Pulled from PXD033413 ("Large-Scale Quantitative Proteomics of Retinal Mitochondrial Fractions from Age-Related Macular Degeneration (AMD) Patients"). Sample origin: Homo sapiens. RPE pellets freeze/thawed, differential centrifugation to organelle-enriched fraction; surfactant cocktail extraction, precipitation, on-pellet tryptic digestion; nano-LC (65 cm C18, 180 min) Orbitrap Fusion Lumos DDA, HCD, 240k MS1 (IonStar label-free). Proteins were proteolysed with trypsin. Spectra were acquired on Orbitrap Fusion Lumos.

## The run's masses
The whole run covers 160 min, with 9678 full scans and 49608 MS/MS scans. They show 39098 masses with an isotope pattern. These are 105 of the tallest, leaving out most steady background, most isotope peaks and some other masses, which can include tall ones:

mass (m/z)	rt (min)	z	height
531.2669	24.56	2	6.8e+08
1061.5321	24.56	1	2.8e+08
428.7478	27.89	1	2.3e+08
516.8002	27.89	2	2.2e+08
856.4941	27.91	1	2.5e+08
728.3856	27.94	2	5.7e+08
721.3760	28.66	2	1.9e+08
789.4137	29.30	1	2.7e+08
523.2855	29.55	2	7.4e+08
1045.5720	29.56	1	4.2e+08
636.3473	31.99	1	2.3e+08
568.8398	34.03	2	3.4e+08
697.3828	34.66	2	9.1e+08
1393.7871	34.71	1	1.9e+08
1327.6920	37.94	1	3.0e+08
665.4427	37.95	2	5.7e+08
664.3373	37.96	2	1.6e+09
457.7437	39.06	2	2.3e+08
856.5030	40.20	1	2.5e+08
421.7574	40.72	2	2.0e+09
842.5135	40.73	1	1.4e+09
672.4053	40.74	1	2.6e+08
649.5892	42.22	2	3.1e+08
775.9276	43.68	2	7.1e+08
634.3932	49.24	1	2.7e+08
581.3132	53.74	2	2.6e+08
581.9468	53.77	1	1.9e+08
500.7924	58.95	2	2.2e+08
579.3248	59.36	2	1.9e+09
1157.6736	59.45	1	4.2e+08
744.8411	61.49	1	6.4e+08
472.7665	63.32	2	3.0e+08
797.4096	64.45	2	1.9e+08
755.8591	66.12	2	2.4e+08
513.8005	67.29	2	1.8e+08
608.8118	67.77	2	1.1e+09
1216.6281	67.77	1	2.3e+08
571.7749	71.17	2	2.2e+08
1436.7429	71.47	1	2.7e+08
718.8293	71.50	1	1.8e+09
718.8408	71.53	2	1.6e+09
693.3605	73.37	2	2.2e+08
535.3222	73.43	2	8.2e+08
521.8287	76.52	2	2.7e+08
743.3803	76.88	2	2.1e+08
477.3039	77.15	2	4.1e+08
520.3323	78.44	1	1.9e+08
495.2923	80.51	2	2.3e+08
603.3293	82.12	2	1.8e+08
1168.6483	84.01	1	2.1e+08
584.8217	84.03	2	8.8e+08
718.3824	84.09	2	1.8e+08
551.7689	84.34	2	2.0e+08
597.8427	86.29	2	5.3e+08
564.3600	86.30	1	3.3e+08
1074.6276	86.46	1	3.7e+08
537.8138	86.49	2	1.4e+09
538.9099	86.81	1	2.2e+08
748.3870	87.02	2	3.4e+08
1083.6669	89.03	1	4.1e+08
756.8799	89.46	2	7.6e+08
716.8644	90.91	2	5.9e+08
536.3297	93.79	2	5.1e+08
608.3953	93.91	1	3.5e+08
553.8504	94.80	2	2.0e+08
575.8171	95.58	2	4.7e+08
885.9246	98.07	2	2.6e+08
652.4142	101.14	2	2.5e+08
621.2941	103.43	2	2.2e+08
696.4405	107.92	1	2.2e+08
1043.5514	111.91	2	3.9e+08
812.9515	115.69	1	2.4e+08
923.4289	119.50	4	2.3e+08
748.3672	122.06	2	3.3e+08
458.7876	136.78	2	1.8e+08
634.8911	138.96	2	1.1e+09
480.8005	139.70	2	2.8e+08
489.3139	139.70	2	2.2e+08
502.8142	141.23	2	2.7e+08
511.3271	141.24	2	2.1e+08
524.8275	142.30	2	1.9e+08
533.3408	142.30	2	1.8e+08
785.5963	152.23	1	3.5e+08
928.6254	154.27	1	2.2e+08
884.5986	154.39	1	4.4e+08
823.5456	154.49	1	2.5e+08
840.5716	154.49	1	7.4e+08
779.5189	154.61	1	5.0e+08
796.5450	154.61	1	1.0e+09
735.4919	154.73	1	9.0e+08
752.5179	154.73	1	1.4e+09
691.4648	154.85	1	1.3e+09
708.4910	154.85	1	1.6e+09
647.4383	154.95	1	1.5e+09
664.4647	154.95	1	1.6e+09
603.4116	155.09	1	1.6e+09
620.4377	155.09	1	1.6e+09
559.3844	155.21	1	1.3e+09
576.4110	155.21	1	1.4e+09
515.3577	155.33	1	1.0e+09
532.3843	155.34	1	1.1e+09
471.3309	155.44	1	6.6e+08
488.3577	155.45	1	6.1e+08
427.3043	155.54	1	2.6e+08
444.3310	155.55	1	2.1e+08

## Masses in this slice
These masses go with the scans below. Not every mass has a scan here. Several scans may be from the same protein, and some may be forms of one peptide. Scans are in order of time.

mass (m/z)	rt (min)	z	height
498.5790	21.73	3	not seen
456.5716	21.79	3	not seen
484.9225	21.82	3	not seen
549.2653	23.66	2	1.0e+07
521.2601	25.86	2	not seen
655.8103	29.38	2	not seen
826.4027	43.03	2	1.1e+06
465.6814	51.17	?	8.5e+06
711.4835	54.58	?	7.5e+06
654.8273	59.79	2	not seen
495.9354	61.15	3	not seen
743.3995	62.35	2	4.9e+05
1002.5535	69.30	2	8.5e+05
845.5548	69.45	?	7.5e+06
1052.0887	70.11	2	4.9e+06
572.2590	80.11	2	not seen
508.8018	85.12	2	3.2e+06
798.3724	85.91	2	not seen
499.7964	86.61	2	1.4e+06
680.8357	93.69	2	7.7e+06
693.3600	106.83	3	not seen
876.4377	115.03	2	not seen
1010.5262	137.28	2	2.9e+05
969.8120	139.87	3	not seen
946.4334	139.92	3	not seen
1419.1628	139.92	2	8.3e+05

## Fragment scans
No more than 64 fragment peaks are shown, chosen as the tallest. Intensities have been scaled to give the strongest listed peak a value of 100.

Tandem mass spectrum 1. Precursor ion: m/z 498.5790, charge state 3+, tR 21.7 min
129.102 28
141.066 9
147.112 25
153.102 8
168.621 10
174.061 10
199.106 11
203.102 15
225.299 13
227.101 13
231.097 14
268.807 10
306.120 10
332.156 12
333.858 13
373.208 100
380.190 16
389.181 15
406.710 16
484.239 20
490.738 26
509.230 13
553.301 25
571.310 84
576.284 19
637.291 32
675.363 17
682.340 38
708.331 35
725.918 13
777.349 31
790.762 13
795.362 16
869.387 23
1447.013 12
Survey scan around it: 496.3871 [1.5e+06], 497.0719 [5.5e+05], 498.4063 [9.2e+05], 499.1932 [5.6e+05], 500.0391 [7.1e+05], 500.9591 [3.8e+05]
Match: LEHEQASQPTPEK, probability 99%
Protein: Dystrobrevin alpha (DTNA, Q9Y4J8) (or a close relative)
Peak assignments: y3 = 373.208, y5 = 571.310, y6-NH3 = 682.340, b6 = 708.331, b5 = 637.291, b7-H2O = 777.349, y1-H2O = 129.102, y5-H2O = 553.301, y1 = 147.112, y9-H2O²⁺ = 484.239, b7 = 795.362, b3 = 380.190, b7-H2O²⁺ = 389.181, PE internal = 227.101, b4 = 509.230, PT internal = 199.106

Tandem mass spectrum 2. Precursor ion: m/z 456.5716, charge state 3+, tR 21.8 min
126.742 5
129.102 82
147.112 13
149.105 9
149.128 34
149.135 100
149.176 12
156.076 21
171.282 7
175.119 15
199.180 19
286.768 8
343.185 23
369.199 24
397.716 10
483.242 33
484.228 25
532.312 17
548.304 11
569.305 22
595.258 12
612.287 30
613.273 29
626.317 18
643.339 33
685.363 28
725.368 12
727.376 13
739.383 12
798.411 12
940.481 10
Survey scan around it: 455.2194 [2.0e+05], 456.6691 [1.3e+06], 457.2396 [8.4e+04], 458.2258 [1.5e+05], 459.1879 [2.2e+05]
Match: KVETGQIENGHR, probability 90%
Protein: Tetratricopeptide repeat protein 17 (TTC17, Q96AE7)
Peak assignments: b6 = 643.339, y4 = 483.242, y5 = 612.287, y3 = 369.199, b6-NH3 = 626.317, y1 = 175.119, y6 = 725.368, y5-NH3 = 595.258

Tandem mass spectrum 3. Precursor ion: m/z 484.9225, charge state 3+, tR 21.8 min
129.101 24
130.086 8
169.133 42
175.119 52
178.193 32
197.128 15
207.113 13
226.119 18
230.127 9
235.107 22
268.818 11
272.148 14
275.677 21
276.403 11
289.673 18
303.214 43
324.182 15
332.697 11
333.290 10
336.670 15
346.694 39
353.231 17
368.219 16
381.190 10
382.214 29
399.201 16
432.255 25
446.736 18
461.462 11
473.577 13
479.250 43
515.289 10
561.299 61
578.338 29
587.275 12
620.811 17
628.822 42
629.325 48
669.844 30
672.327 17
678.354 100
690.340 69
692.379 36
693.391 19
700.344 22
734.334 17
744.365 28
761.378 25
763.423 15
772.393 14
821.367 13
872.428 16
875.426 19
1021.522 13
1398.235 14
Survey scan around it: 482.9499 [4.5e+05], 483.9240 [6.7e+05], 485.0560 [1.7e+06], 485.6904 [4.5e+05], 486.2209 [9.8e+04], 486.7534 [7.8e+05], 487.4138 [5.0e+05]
Match: PVRPQNAEEEKR, probability 99%
Protein: Zinc transporter SLC39A7 (SLC39A7, Q92504)
Peak assignments: y11²⁺ = 678.354, y5 = 690.340, y4 = 561.299, y1 = 175.119, y10²⁺ 13C = 629.325, precursor-NH3³⁺ = 479.250, y2 = 303.214, y10²⁺ = 628.822, a2 = 169.133, b6²⁺ = 346.694, b6 = 692.379, y11-NH3²⁺ = 669.844, b7²⁺ = 382.214, b5 = 578.338, y6 = 761.378, y3 = 432.255, y7 = 875.426, PQ internal = 226.119, b8²⁺ = 446.736, b5²⁺ = 289.673, y5-H2O = 672.327, b3 = 353.231, b2 = 197.128, b7 = 763.423, y5-H2O²⁺ = 336.670, y4-H2O²⁺ = 272.148, b9 = 1021.522, y6²⁺ = 381.190

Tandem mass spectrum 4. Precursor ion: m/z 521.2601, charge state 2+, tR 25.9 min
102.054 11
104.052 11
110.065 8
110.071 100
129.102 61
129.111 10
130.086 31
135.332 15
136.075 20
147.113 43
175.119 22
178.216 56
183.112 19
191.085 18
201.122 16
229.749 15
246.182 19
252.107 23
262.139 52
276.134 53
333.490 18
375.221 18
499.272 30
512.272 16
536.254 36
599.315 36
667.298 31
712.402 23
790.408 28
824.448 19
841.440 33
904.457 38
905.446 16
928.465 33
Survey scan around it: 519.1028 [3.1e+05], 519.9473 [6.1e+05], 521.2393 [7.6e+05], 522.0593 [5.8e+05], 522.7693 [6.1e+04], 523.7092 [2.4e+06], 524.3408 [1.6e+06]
Match: HNGNIMLDK, probability 99%
Protein: Phosphatidylinositol 4-kinase alpha (PI4KA, P42356) (or a close relative)
Peak assignments: Imm-H = 110.071, y1-H2O = 129.102, y2 = 262.139, y1 = 147.113, y8 = 904.457, b5 = 536.254, b6 = 667.298, y1-NH3 = 130.086, y7 = 790.408, b2 = 252.107, y3 = 375.221, Imm-M = 104.052

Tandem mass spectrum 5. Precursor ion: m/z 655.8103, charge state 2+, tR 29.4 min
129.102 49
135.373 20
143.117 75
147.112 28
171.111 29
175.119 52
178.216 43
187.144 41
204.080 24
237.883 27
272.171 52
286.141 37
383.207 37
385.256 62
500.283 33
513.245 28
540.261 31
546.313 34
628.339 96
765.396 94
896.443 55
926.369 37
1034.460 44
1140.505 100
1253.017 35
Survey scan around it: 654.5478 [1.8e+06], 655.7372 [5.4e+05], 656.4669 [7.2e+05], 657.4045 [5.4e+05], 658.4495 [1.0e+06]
Match: AVDEMHQDLPR, probability 99%
Protein: Bestrophin-1 (BEST1, O76090)
Peak assignments: y9 = 1140.505, y5 = 628.339, y6 = 765.396, a2 = 143.117, y3 = 385.256, y7 = 896.443, y1 = 175.119, y2 = 272.171, b3 = 286.141, y6²⁺ = 383.207, b8 = 926.369, y4 = 500.283, b2 = 171.111, y8²⁺ = 513.245

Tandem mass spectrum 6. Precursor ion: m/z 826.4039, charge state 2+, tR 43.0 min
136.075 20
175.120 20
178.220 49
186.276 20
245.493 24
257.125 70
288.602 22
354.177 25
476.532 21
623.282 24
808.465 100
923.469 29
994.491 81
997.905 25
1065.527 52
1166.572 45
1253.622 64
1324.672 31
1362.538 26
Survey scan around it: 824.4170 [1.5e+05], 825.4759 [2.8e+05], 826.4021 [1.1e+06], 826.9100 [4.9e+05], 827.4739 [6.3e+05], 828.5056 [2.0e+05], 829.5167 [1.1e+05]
Match: AANAASTAASSAAQNAFK, probability 90%
Protein: Secretory carrier-associated membrane protein 1 (SCAMP1, O15126)
Peak assignments: y10 = 994.491, b3 = 257.125, y13 = 1253.622, y11 = 1065.527, y12 = 1166.572, y14 = 1324.672, y9 = 923.469

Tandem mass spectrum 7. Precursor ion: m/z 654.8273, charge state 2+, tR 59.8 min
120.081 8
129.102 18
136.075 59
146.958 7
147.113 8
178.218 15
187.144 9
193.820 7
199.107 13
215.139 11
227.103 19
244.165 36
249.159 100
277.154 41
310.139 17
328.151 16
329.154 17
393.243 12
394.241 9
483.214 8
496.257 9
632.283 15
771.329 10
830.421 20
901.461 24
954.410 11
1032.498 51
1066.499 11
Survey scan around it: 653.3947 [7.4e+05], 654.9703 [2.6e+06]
Match: YIMAGTVDDVPK, probability 90%
Protein: Malectin (MLEC, Q14165)
Peak assignments: a2 = 249.159, Imm-Y = 136.075, y10 = 1032.498, b2 = 277.154, y2 = 244.165, y9 = 901.461, y8 = 830.421, y1-H2O = 129.102, y1 = 147.113

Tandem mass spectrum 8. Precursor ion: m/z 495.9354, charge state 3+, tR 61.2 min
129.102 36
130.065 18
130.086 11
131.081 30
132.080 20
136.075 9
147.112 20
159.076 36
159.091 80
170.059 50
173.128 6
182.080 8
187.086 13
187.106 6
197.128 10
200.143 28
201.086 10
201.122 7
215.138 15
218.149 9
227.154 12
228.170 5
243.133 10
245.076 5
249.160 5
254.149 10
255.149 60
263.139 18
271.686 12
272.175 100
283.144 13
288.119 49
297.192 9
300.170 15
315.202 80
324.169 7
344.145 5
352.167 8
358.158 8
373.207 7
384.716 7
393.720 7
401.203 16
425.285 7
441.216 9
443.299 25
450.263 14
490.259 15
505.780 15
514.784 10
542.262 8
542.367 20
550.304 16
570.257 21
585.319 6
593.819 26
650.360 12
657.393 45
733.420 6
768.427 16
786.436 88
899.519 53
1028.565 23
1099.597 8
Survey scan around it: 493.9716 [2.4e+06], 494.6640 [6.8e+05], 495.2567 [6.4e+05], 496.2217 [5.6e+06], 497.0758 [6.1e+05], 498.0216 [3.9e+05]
Match: WLSAEIEDVKPAK, probability 99%
Protein: NADH dehydrogenase [ubiquinone] 1 alpha subcomplex subunit 9, mitochondrial (NDUFA9, Q16795)
Peak assignments: a2 = 272.175, y7 = 786.436, y3 = 315.202, Imm-W = 159.091, y8 = 899.519, SAE internal = 288.119, y6 = 657.393, y1-H2O = 129.102, SA internal = 159.076, SA-CO internal = 131.081, y11²⁺ = 593.819, y4 = 443.299, y9 = 1028.565, y5 = 542.367, y1 = 147.112, y7-H2O = 768.427, LSAE internal = 401.203, y10²⁺ = 550.304, y9-H2O²⁺ = 505.780, b2 = 300.170, precursor-NH3³⁺ = 490.259, EI-CO internal = 215.138, y8²⁺ = 450.263, y5²⁺ = 271.686, y12²⁺ = 650.360, y1-NH3 = 130.086, AE internal = 201.086, y9²⁺ = 514.784, EI internal = 243.133, y3-H2O = 297.192, y2 = 218.149, y10 = 1099.597, IED internal = 358.158, y7-H2O²⁺ = 384.716, y7²⁺ = 393.720, y2-NH3 = 201.122, y4-H2O = 425.285, ED internal = 245.076, VK internal = 228.170, EDV internal = 344.145

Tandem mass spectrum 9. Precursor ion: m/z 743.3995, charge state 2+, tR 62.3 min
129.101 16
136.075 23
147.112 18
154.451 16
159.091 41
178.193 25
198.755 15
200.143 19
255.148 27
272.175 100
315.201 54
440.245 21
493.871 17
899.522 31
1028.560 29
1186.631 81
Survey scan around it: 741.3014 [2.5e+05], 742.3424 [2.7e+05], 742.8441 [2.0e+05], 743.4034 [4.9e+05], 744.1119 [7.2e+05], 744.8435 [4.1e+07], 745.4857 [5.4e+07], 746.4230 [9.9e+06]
Same neutral mass as scan 8, at another charge. Recurring here: scan 8's y1, y3, y8 and y9.
Match: WLSAEIEDVKPAK, probability 90%
Protein: NADH dehydrogenase [ubiquinone] 1 alpha subcomplex subunit 9, mitochondrial (NDUFA9, Q16795)
Peak assignments: a2 = 272.175, y11 = 1186.631, y3 = 315.201, Imm-W = 159.091, y8 = 899.522, y9 = 1028.560, y1 = 147.112, y1-H2O = 129.101

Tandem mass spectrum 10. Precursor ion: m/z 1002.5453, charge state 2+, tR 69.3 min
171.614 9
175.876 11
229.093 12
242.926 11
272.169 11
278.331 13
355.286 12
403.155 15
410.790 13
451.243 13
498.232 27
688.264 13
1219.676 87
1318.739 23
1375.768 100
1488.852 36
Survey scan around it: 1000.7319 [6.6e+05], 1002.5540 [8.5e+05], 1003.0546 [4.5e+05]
Match: NNSSLIGVGYTQTLRPGVK, probability 90%
Protein: Non-selective voltage-gated ion channel VDAC2 (VDAC2, P45880)
Peak assignments: y13 = 1375.768, y11 = 1219.676, y14 = 1488.852, b5-H2O = 498.232, y12 = 1318.739, b4 = 403.155, b2 = 229.093

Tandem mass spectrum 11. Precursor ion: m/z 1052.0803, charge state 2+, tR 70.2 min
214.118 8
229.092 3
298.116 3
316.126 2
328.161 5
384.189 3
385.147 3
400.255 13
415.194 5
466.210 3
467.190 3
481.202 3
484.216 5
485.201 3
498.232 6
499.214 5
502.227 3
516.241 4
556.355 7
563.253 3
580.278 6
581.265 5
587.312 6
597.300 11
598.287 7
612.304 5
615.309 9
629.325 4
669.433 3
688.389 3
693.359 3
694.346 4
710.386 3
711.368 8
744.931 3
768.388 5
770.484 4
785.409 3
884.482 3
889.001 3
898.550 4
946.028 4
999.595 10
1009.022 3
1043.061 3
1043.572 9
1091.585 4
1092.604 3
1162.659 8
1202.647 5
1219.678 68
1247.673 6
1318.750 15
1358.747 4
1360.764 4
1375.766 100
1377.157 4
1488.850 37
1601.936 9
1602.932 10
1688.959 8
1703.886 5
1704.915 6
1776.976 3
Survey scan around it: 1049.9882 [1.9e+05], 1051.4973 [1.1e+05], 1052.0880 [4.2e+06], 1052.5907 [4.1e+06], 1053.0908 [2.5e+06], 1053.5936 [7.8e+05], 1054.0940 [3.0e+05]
Relative to scan 10, this peptide measures about 99.07 Da heavier. Recurring here: scan 10's y11, y12, y13 and y14. Shifted by that mass: that scan's b2 to 328.161 (b3 here), b4 to 502.227 (b5 here).
Match: VNNSSLIGVGYTQTLRPGVK, probability 99%
Protein: Non-selective voltage-gated ion channel VDAC2 (VDAC2, P45880)
Peak assignments: y13 = 1375.766, y11 = 1219.678, y14 = 1488.850, y12 = 1318.750, y4 = 400.255, b6-H2O = 597.300, y9 = 999.595, y15 13C = 1602.932, precursor-NH3²⁺ = 1043.572, y15 = 1601.936, b6 = 615.309, y10 = 1162.659, b2 = 214.118, y16 = 1688.959, b7-NH3 = 711.368, y5 = 556.355, b6-NH3 = 598.287, a6 = 587.312, b5-H2O = 484.216, y11-NH3 = 1202.647, b4 = 415.194, b16 = 1703.886, b3 = 328.161, b8-NH3 = 768.388, y8 = 898.550, y13-NH3 = 1358.747, y7 = 770.484, b5 = 502.227, y13²⁺ = 688.389, b7-H2O = 710.386, b5-NH3 = 485.201, precursor-H2O²⁺ = 1043.061, b8 = 785.409, y14²⁺ = 744.931, NNS-H2O internal = 298.116, b9 = 884.482, NN internal = 229.092, y6 = 669.433, NNS internal = 316.126

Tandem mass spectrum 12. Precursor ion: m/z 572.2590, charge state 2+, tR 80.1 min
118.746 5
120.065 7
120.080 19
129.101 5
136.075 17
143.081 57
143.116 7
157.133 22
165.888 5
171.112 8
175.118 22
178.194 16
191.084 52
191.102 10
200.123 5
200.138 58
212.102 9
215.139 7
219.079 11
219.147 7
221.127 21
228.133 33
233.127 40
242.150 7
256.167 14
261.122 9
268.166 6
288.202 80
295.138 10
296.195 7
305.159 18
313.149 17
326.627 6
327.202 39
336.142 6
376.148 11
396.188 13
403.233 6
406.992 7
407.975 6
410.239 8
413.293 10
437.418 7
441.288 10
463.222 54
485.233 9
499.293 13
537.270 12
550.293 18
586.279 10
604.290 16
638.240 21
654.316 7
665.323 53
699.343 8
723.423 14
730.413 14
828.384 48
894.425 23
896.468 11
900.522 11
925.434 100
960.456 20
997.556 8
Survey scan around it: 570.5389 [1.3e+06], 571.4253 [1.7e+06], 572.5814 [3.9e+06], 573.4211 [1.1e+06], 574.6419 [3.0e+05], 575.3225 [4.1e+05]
Match: SMPYDFDIR, probability 99%
Protein: Extracellular sulfatase Sulf-1 (SULF1, Q8IWU6)
Peak assignments: y7 = 925.434, y2 = 288.202, y7²⁺ = 463.222, y5 = 665.323, a2 = 191.084, y6 = 828.384, y1 = 175.118, PYDFD internal = 638.240, Imm-F = 120.080, y4 = 550.293, Imm-Y = 136.075, b2 = 219.079, PYD internal = 376.148, y3 = 403.233

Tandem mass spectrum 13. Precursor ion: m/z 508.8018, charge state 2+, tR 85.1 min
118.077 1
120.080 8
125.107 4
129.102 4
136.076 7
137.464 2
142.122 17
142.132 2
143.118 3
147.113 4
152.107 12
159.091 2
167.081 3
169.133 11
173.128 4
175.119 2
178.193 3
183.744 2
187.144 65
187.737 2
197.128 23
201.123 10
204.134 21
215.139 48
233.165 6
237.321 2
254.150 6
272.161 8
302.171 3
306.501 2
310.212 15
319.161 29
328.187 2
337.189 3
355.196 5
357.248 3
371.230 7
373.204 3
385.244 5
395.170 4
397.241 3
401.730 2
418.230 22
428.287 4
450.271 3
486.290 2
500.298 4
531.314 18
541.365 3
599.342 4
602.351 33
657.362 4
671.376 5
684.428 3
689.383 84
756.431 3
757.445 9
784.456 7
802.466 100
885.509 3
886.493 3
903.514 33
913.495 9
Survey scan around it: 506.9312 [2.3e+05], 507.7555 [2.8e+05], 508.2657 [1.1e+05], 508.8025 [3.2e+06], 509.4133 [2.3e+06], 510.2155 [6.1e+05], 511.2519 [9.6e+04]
Match: LTLSALVDGK, probability 99%
Protein: Non-selective voltage-gated ion channel VDAC2 (VDAC2, P45880)
Peak assignments: y8 = 802.466, y7 = 689.383, a2 = 187.144, b2 = 215.139, y9 = 903.514, y6 = 602.351, y3 = 319.161, b2-H2O = 197.128, y4 = 418.230, y2 = 204.134, y5 = 531.314, b3-H2O = 310.212, LS internal = 201.123, LSA internal = 272.161, SALV internal = 371.230, y8-H2O = 784.456, LSA-H2O internal = 254.150, LSAL internal = 385.244, y7-H2O = 671.376, y1 = 147.113, LS-CO internal = 173.128, y1-H2O = 129.102, y9-H2O = 885.509, y9-NH3 = 886.493, TLS internal = 302.171, b4-H2O = 397.241, b5 = 486.290, LVD internal = 328.187

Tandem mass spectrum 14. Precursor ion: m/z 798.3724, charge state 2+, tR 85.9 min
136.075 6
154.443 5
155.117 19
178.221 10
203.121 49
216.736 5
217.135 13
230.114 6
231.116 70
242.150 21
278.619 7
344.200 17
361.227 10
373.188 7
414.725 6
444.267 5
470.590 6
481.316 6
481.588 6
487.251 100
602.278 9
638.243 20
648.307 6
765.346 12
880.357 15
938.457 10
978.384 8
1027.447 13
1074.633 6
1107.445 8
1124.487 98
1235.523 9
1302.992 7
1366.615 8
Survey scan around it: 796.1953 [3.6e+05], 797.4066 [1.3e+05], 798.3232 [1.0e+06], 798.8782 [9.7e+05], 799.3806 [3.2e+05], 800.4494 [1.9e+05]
Match: VMLQPFDYDPNEK, probability 99%
Protein: Vesicle-associated membrane protein-associated protein A (VAPA, Q9P0L0) (or a close relative)
Peak assignments: y4 = 487.251, y9 = 1124.487, b2 = 231.116, a2 = 203.121, LQ internal = 242.150, PFDYD internal = 638.243, b3 = 344.200, y6 = 765.346, y10-NH3 = 1235.523, y5 = 602.278, MLQ internal = 373.188, Imm-Y = 136.075

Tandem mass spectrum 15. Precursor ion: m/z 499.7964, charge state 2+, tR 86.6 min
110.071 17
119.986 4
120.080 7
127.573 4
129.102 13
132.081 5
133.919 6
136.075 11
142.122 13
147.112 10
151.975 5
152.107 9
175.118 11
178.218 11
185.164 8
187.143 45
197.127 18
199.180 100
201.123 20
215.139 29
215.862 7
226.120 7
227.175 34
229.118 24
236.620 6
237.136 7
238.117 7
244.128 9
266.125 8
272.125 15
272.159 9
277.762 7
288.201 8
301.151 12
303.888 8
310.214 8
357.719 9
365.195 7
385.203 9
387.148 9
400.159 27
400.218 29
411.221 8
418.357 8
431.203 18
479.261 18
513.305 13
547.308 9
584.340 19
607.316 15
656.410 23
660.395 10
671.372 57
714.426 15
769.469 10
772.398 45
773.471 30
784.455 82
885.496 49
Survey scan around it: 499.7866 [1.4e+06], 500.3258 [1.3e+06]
Relative to scan 13, the neutral mass is about 18.01 Da lighter. Recurring here: that scan's b2 and y1. Moved by the same mass: scan 13's y3 to 301.151, y4 to 400.218, y5 to 513.305, y6 to 584.340, y7 to 671.372.
Match: LTLSALVD[Dehydrated]GK, probability 85%
Protein: Non-selective voltage-gated ion channel VDAC2 (VDAC2, P45880)
Peak assignments: y8 = 784.455, y7 = 671.372, y9 = 885.496, a2 = 187.143, y4 = 400.218, b2 = 215.139, y6 = 584.340, b2-H2O = 197.127, y5 = 513.305, y1-H2O = 129.102, y3 = 301.151, y1 = 147.112, LSA internal = 272.159, b3-H2O = 310.214

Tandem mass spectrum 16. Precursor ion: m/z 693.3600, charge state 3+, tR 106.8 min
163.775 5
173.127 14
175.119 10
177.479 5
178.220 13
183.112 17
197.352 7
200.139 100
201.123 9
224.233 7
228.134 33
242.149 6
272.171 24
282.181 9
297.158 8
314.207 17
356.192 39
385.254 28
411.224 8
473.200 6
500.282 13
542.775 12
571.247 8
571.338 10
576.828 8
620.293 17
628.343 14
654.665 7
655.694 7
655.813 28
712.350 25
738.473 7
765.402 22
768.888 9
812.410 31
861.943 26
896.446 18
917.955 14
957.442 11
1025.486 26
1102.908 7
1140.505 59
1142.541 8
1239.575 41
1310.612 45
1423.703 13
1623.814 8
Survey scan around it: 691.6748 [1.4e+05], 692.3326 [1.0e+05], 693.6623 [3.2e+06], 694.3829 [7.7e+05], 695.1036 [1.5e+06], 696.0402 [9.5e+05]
Relative to scan 5, this peptide measures about 767.45 Da heavier. The peaks in common include scan 5's y1, y2, y3, y4, y5, y6, y7 and y9.
Match: NLQVSLLAVDEMHQDLPR, probability 99%
Protein: Bestrophin-1 (BEST1, O76090)
Peak assignments: a2 = 200.139, y9 = 1140.505, y11 = 1310.612, y10 = 1239.575, b3 = 356.192, b2 = 228.134, y14²⁺ = 812.410, y11²⁺ = 655.813, y3 = 385.254, y15²⁺ = 861.943, y8 = 1025.486, y12²⁺ = 712.350, y2 = 272.171, y6 = 765.402, y7 = 896.446, SL-H2O internal = 183.112, SLL internal = 314.207, y10²⁺ = 620.293, y5 = 628.343, SL-CO internal = 173.127, y4 = 500.282, y12 = 1423.703, y1 = 175.119, SL internal = 201.123, y13²⁺ = 768.888, y14 = 1623.814, LQ internal = 242.149

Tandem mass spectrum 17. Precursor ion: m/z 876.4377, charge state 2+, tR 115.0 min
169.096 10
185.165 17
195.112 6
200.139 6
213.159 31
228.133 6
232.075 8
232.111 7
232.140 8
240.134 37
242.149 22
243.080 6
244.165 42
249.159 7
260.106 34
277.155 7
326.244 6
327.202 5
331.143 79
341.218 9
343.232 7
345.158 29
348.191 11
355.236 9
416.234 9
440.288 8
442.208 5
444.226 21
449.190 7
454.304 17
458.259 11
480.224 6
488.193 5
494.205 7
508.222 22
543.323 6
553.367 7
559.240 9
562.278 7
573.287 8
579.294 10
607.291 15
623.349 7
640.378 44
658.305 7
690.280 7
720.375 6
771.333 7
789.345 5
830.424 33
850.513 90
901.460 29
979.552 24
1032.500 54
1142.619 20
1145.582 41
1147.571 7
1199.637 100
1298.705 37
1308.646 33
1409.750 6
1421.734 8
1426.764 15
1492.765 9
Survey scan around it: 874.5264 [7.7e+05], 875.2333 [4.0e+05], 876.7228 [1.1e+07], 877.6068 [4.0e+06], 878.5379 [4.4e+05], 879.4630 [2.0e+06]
Compared with scan 7, this peptide measures about 443.22 Da heavier. Shared peaks include that scan's y2, y8, y9 and y10. Moved by the same mass: scan 7's b2 to 720.375 (b6 here).
Match: VC[Carbamidomethyl]ALYIMAGTVDDVPK, probability 99%
Protein: Malectin (MLEC, Q14165)
Peak assignments: b3 = 331.143, y10 = 1032.500, y2 = 244.165, y11 = 1145.582, b2 = 260.106, y8 = 830.424, y12 = 1308.646, C[Carbamidomethyl]AL internal = 345.158, y9 = 901.460, C[Carbamidomethyl]ALY internal = 508.222, b4 = 444.226, b5 = 607.291, ALY internal = 348.191, y4 = 458.259, a5 = 579.294, y14 = 1492.765, a4 = 416.234, y5 = 573.287, y13 = 1421.734, y3 = 343.232, a2 = 232.111, b6 = 720.375
Probable co-eluting peptide: VLIQVGYEPLPPTIGR (2+), giving b2 = 213.159, y2 = 232.140, b3 = 326.244, b4 = 454.304, y5 = 543.323, b5 = 553.367, y6 = 640.378, y8 = 850.513, y9 = 979.552, y10 = 1142.619, y11 = 1199.637, y12 = 1298.705, y13 = 1426.764

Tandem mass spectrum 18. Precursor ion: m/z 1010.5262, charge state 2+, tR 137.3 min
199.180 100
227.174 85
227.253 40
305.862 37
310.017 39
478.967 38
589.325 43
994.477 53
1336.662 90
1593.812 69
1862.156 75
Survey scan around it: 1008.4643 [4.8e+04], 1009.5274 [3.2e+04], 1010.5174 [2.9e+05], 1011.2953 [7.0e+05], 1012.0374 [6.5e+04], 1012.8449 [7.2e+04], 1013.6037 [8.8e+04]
Match: LIAEGTVTLQEFEEEIAK, probability 90%
Protein: 2-oxoglutarate dehydrogenase-like, mitochondrial (OGDHL, Q9ULD0)
Peak assignments: a2 = 199.180, y11 = 1336.662, b2 = 227.174, y14 = 1593.812, y8 = 994.477, y5 = 589.325

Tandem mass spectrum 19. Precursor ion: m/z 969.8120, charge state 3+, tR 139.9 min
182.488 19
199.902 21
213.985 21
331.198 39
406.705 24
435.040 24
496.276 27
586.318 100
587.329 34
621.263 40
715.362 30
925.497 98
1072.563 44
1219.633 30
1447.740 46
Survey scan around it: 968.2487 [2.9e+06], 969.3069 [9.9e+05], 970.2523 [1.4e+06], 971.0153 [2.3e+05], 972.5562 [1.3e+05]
Match: PGYYSAPQTPLSPTPMFFPLEPSAPSK, probability 90%
Protein: Bestrophin-1 (BEST1, O76090)
Peak assignments: y6 = 586.318, y9 = 925.497, y13 = 1447.740, y10 = 1072.563, b6-H2O = 621.263, y3 = 331.198, y11 = 1219.633, y7 = 715.362, PLSPT internal = 496.276

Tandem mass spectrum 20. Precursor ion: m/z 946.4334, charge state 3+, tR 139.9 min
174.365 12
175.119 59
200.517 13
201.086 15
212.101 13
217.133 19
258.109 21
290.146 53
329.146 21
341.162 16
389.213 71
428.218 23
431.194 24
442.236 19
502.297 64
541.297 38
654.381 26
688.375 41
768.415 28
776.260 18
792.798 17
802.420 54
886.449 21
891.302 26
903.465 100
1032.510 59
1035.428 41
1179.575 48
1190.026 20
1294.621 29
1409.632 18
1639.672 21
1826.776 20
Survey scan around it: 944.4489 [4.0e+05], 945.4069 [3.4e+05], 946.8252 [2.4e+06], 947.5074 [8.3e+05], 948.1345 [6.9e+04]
Match: VAEQLINPFGEDDDDFETNWIVDR, probability 99%
Protein: Bestrophin-1 (BEST1, O76090)
Peak assignments: y7 = 903.465, y3 = 389.213, y4 = 502.297, y8 = 1032.510, y1 = 175.119, y6 = 802.420, y2 = 290.146, y9 = 1179.575, y5 = 688.375, y17²⁺ = 1035.428, b5 = 541.297, b7 = 768.415, b6 = 654.381, PFGE internal = 431.194, b4 = 428.218, y7-NH3 = 886.449, EQ internal = 258.109, y13 = 1639.672, AEQ internal = 329.146, y11 = 1409.632, AE internal = 201.086, NP internal = 212.101

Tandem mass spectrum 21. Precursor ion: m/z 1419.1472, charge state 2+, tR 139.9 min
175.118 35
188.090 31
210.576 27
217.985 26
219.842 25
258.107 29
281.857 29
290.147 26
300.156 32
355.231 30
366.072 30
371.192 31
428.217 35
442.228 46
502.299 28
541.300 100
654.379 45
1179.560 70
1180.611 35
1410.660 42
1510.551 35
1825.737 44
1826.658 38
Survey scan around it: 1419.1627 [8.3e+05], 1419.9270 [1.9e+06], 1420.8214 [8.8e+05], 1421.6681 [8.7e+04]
Same neutral mass as scan 20, in a different charge state and at about the same time. Recurring here: that scan's b4, b5, b6, y1, y2, y4 and y9.
Match: VAEQLINPFGEDDDDFETNWIVDR, probability 90%
Protein: Bestrophin-1 (BEST1, O76090)
Peak assignments: b5 = 541.300, y9 = 1179.560, AEQL internal = 442.228, b6 = 654.379, y15 = 1825.737, precursor-NH3²⁺ = 1410.660, y1 = 175.118, b4 = 428.217, b11-H2O = 1180.611, b3 = 300.156, EQL internal = 371.192, QLI internal = 355.231, EQ internal = 258.107, y4 = 502.299, y2 = 290.147

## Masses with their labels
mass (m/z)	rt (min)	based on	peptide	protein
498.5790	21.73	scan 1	LEHEQASQPTPEK	DTNA (or a close relative)
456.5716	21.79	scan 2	KVETGQIENGHR	TTC17
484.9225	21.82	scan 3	PVRPQNAEEEKR	SLC39A7
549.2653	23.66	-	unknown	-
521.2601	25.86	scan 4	HNGNIMLDK	PI4KA (or a close relative)
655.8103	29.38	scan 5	AVDEMHQDLPR	BEST1
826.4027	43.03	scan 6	AANAASTAASSAAQNAFK	SCAMP1
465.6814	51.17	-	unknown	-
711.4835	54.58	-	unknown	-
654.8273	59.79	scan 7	YIMAGTVDDVPK	MLEC
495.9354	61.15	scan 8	WLSAEIEDVKPAK	NDUFA9
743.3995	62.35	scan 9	WLSAEIEDVKPAK	NDUFA9
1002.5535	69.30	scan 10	NNSSLIGVGYTQTLRPGVK	VDAC2
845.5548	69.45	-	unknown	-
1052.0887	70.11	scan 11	VNNSSLIGVGYTQTLRPGVK	VDAC2
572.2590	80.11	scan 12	SMPYDFDIR	SULF1
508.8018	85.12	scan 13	LTLSALVDGK	VDAC2
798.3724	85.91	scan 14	VMLQPFDYDPNEK	VAPA (or a close relative)
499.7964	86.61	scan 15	LTLSALVD[Dehydrated]GK	VDAC2
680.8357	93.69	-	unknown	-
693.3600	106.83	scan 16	NLQVSLLAVDEMHQDLPR	BEST1
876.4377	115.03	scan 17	VC[Carbamidomethyl]ALYIMAGTVDDVPK	MLEC
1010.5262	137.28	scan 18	LIAEGTVTLQEFEEEIAK	OGDHL
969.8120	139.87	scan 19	PGYYSAPQTPLSPTPMFFPLEPSAPSK	BEST1
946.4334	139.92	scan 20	VAEQLINPFGEDDDDFETNWIVDR	BEST1
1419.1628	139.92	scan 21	VAEQLINPFGEDDDDFETNWIVDR	BEST1

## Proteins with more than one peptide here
- Scans 5, 16, 19, 20 and 21: 4 peptides of Bestrophin-1 (BEST1, O76090). These scans cover residues 290-331 and 462-488 of its 585 residues.
- Scans 7 and 17: 2 peptides of Malectin (MLEC, Q14165). These scans cover residues 205-220 of its 292 residues.
- Scans 10, 11, 13 and 15: 3 peptides of Non-selective voltage-gated ion channel VDAC2 (VDAC2, P45880). These scans cover residues 248-277 of its 294 residues.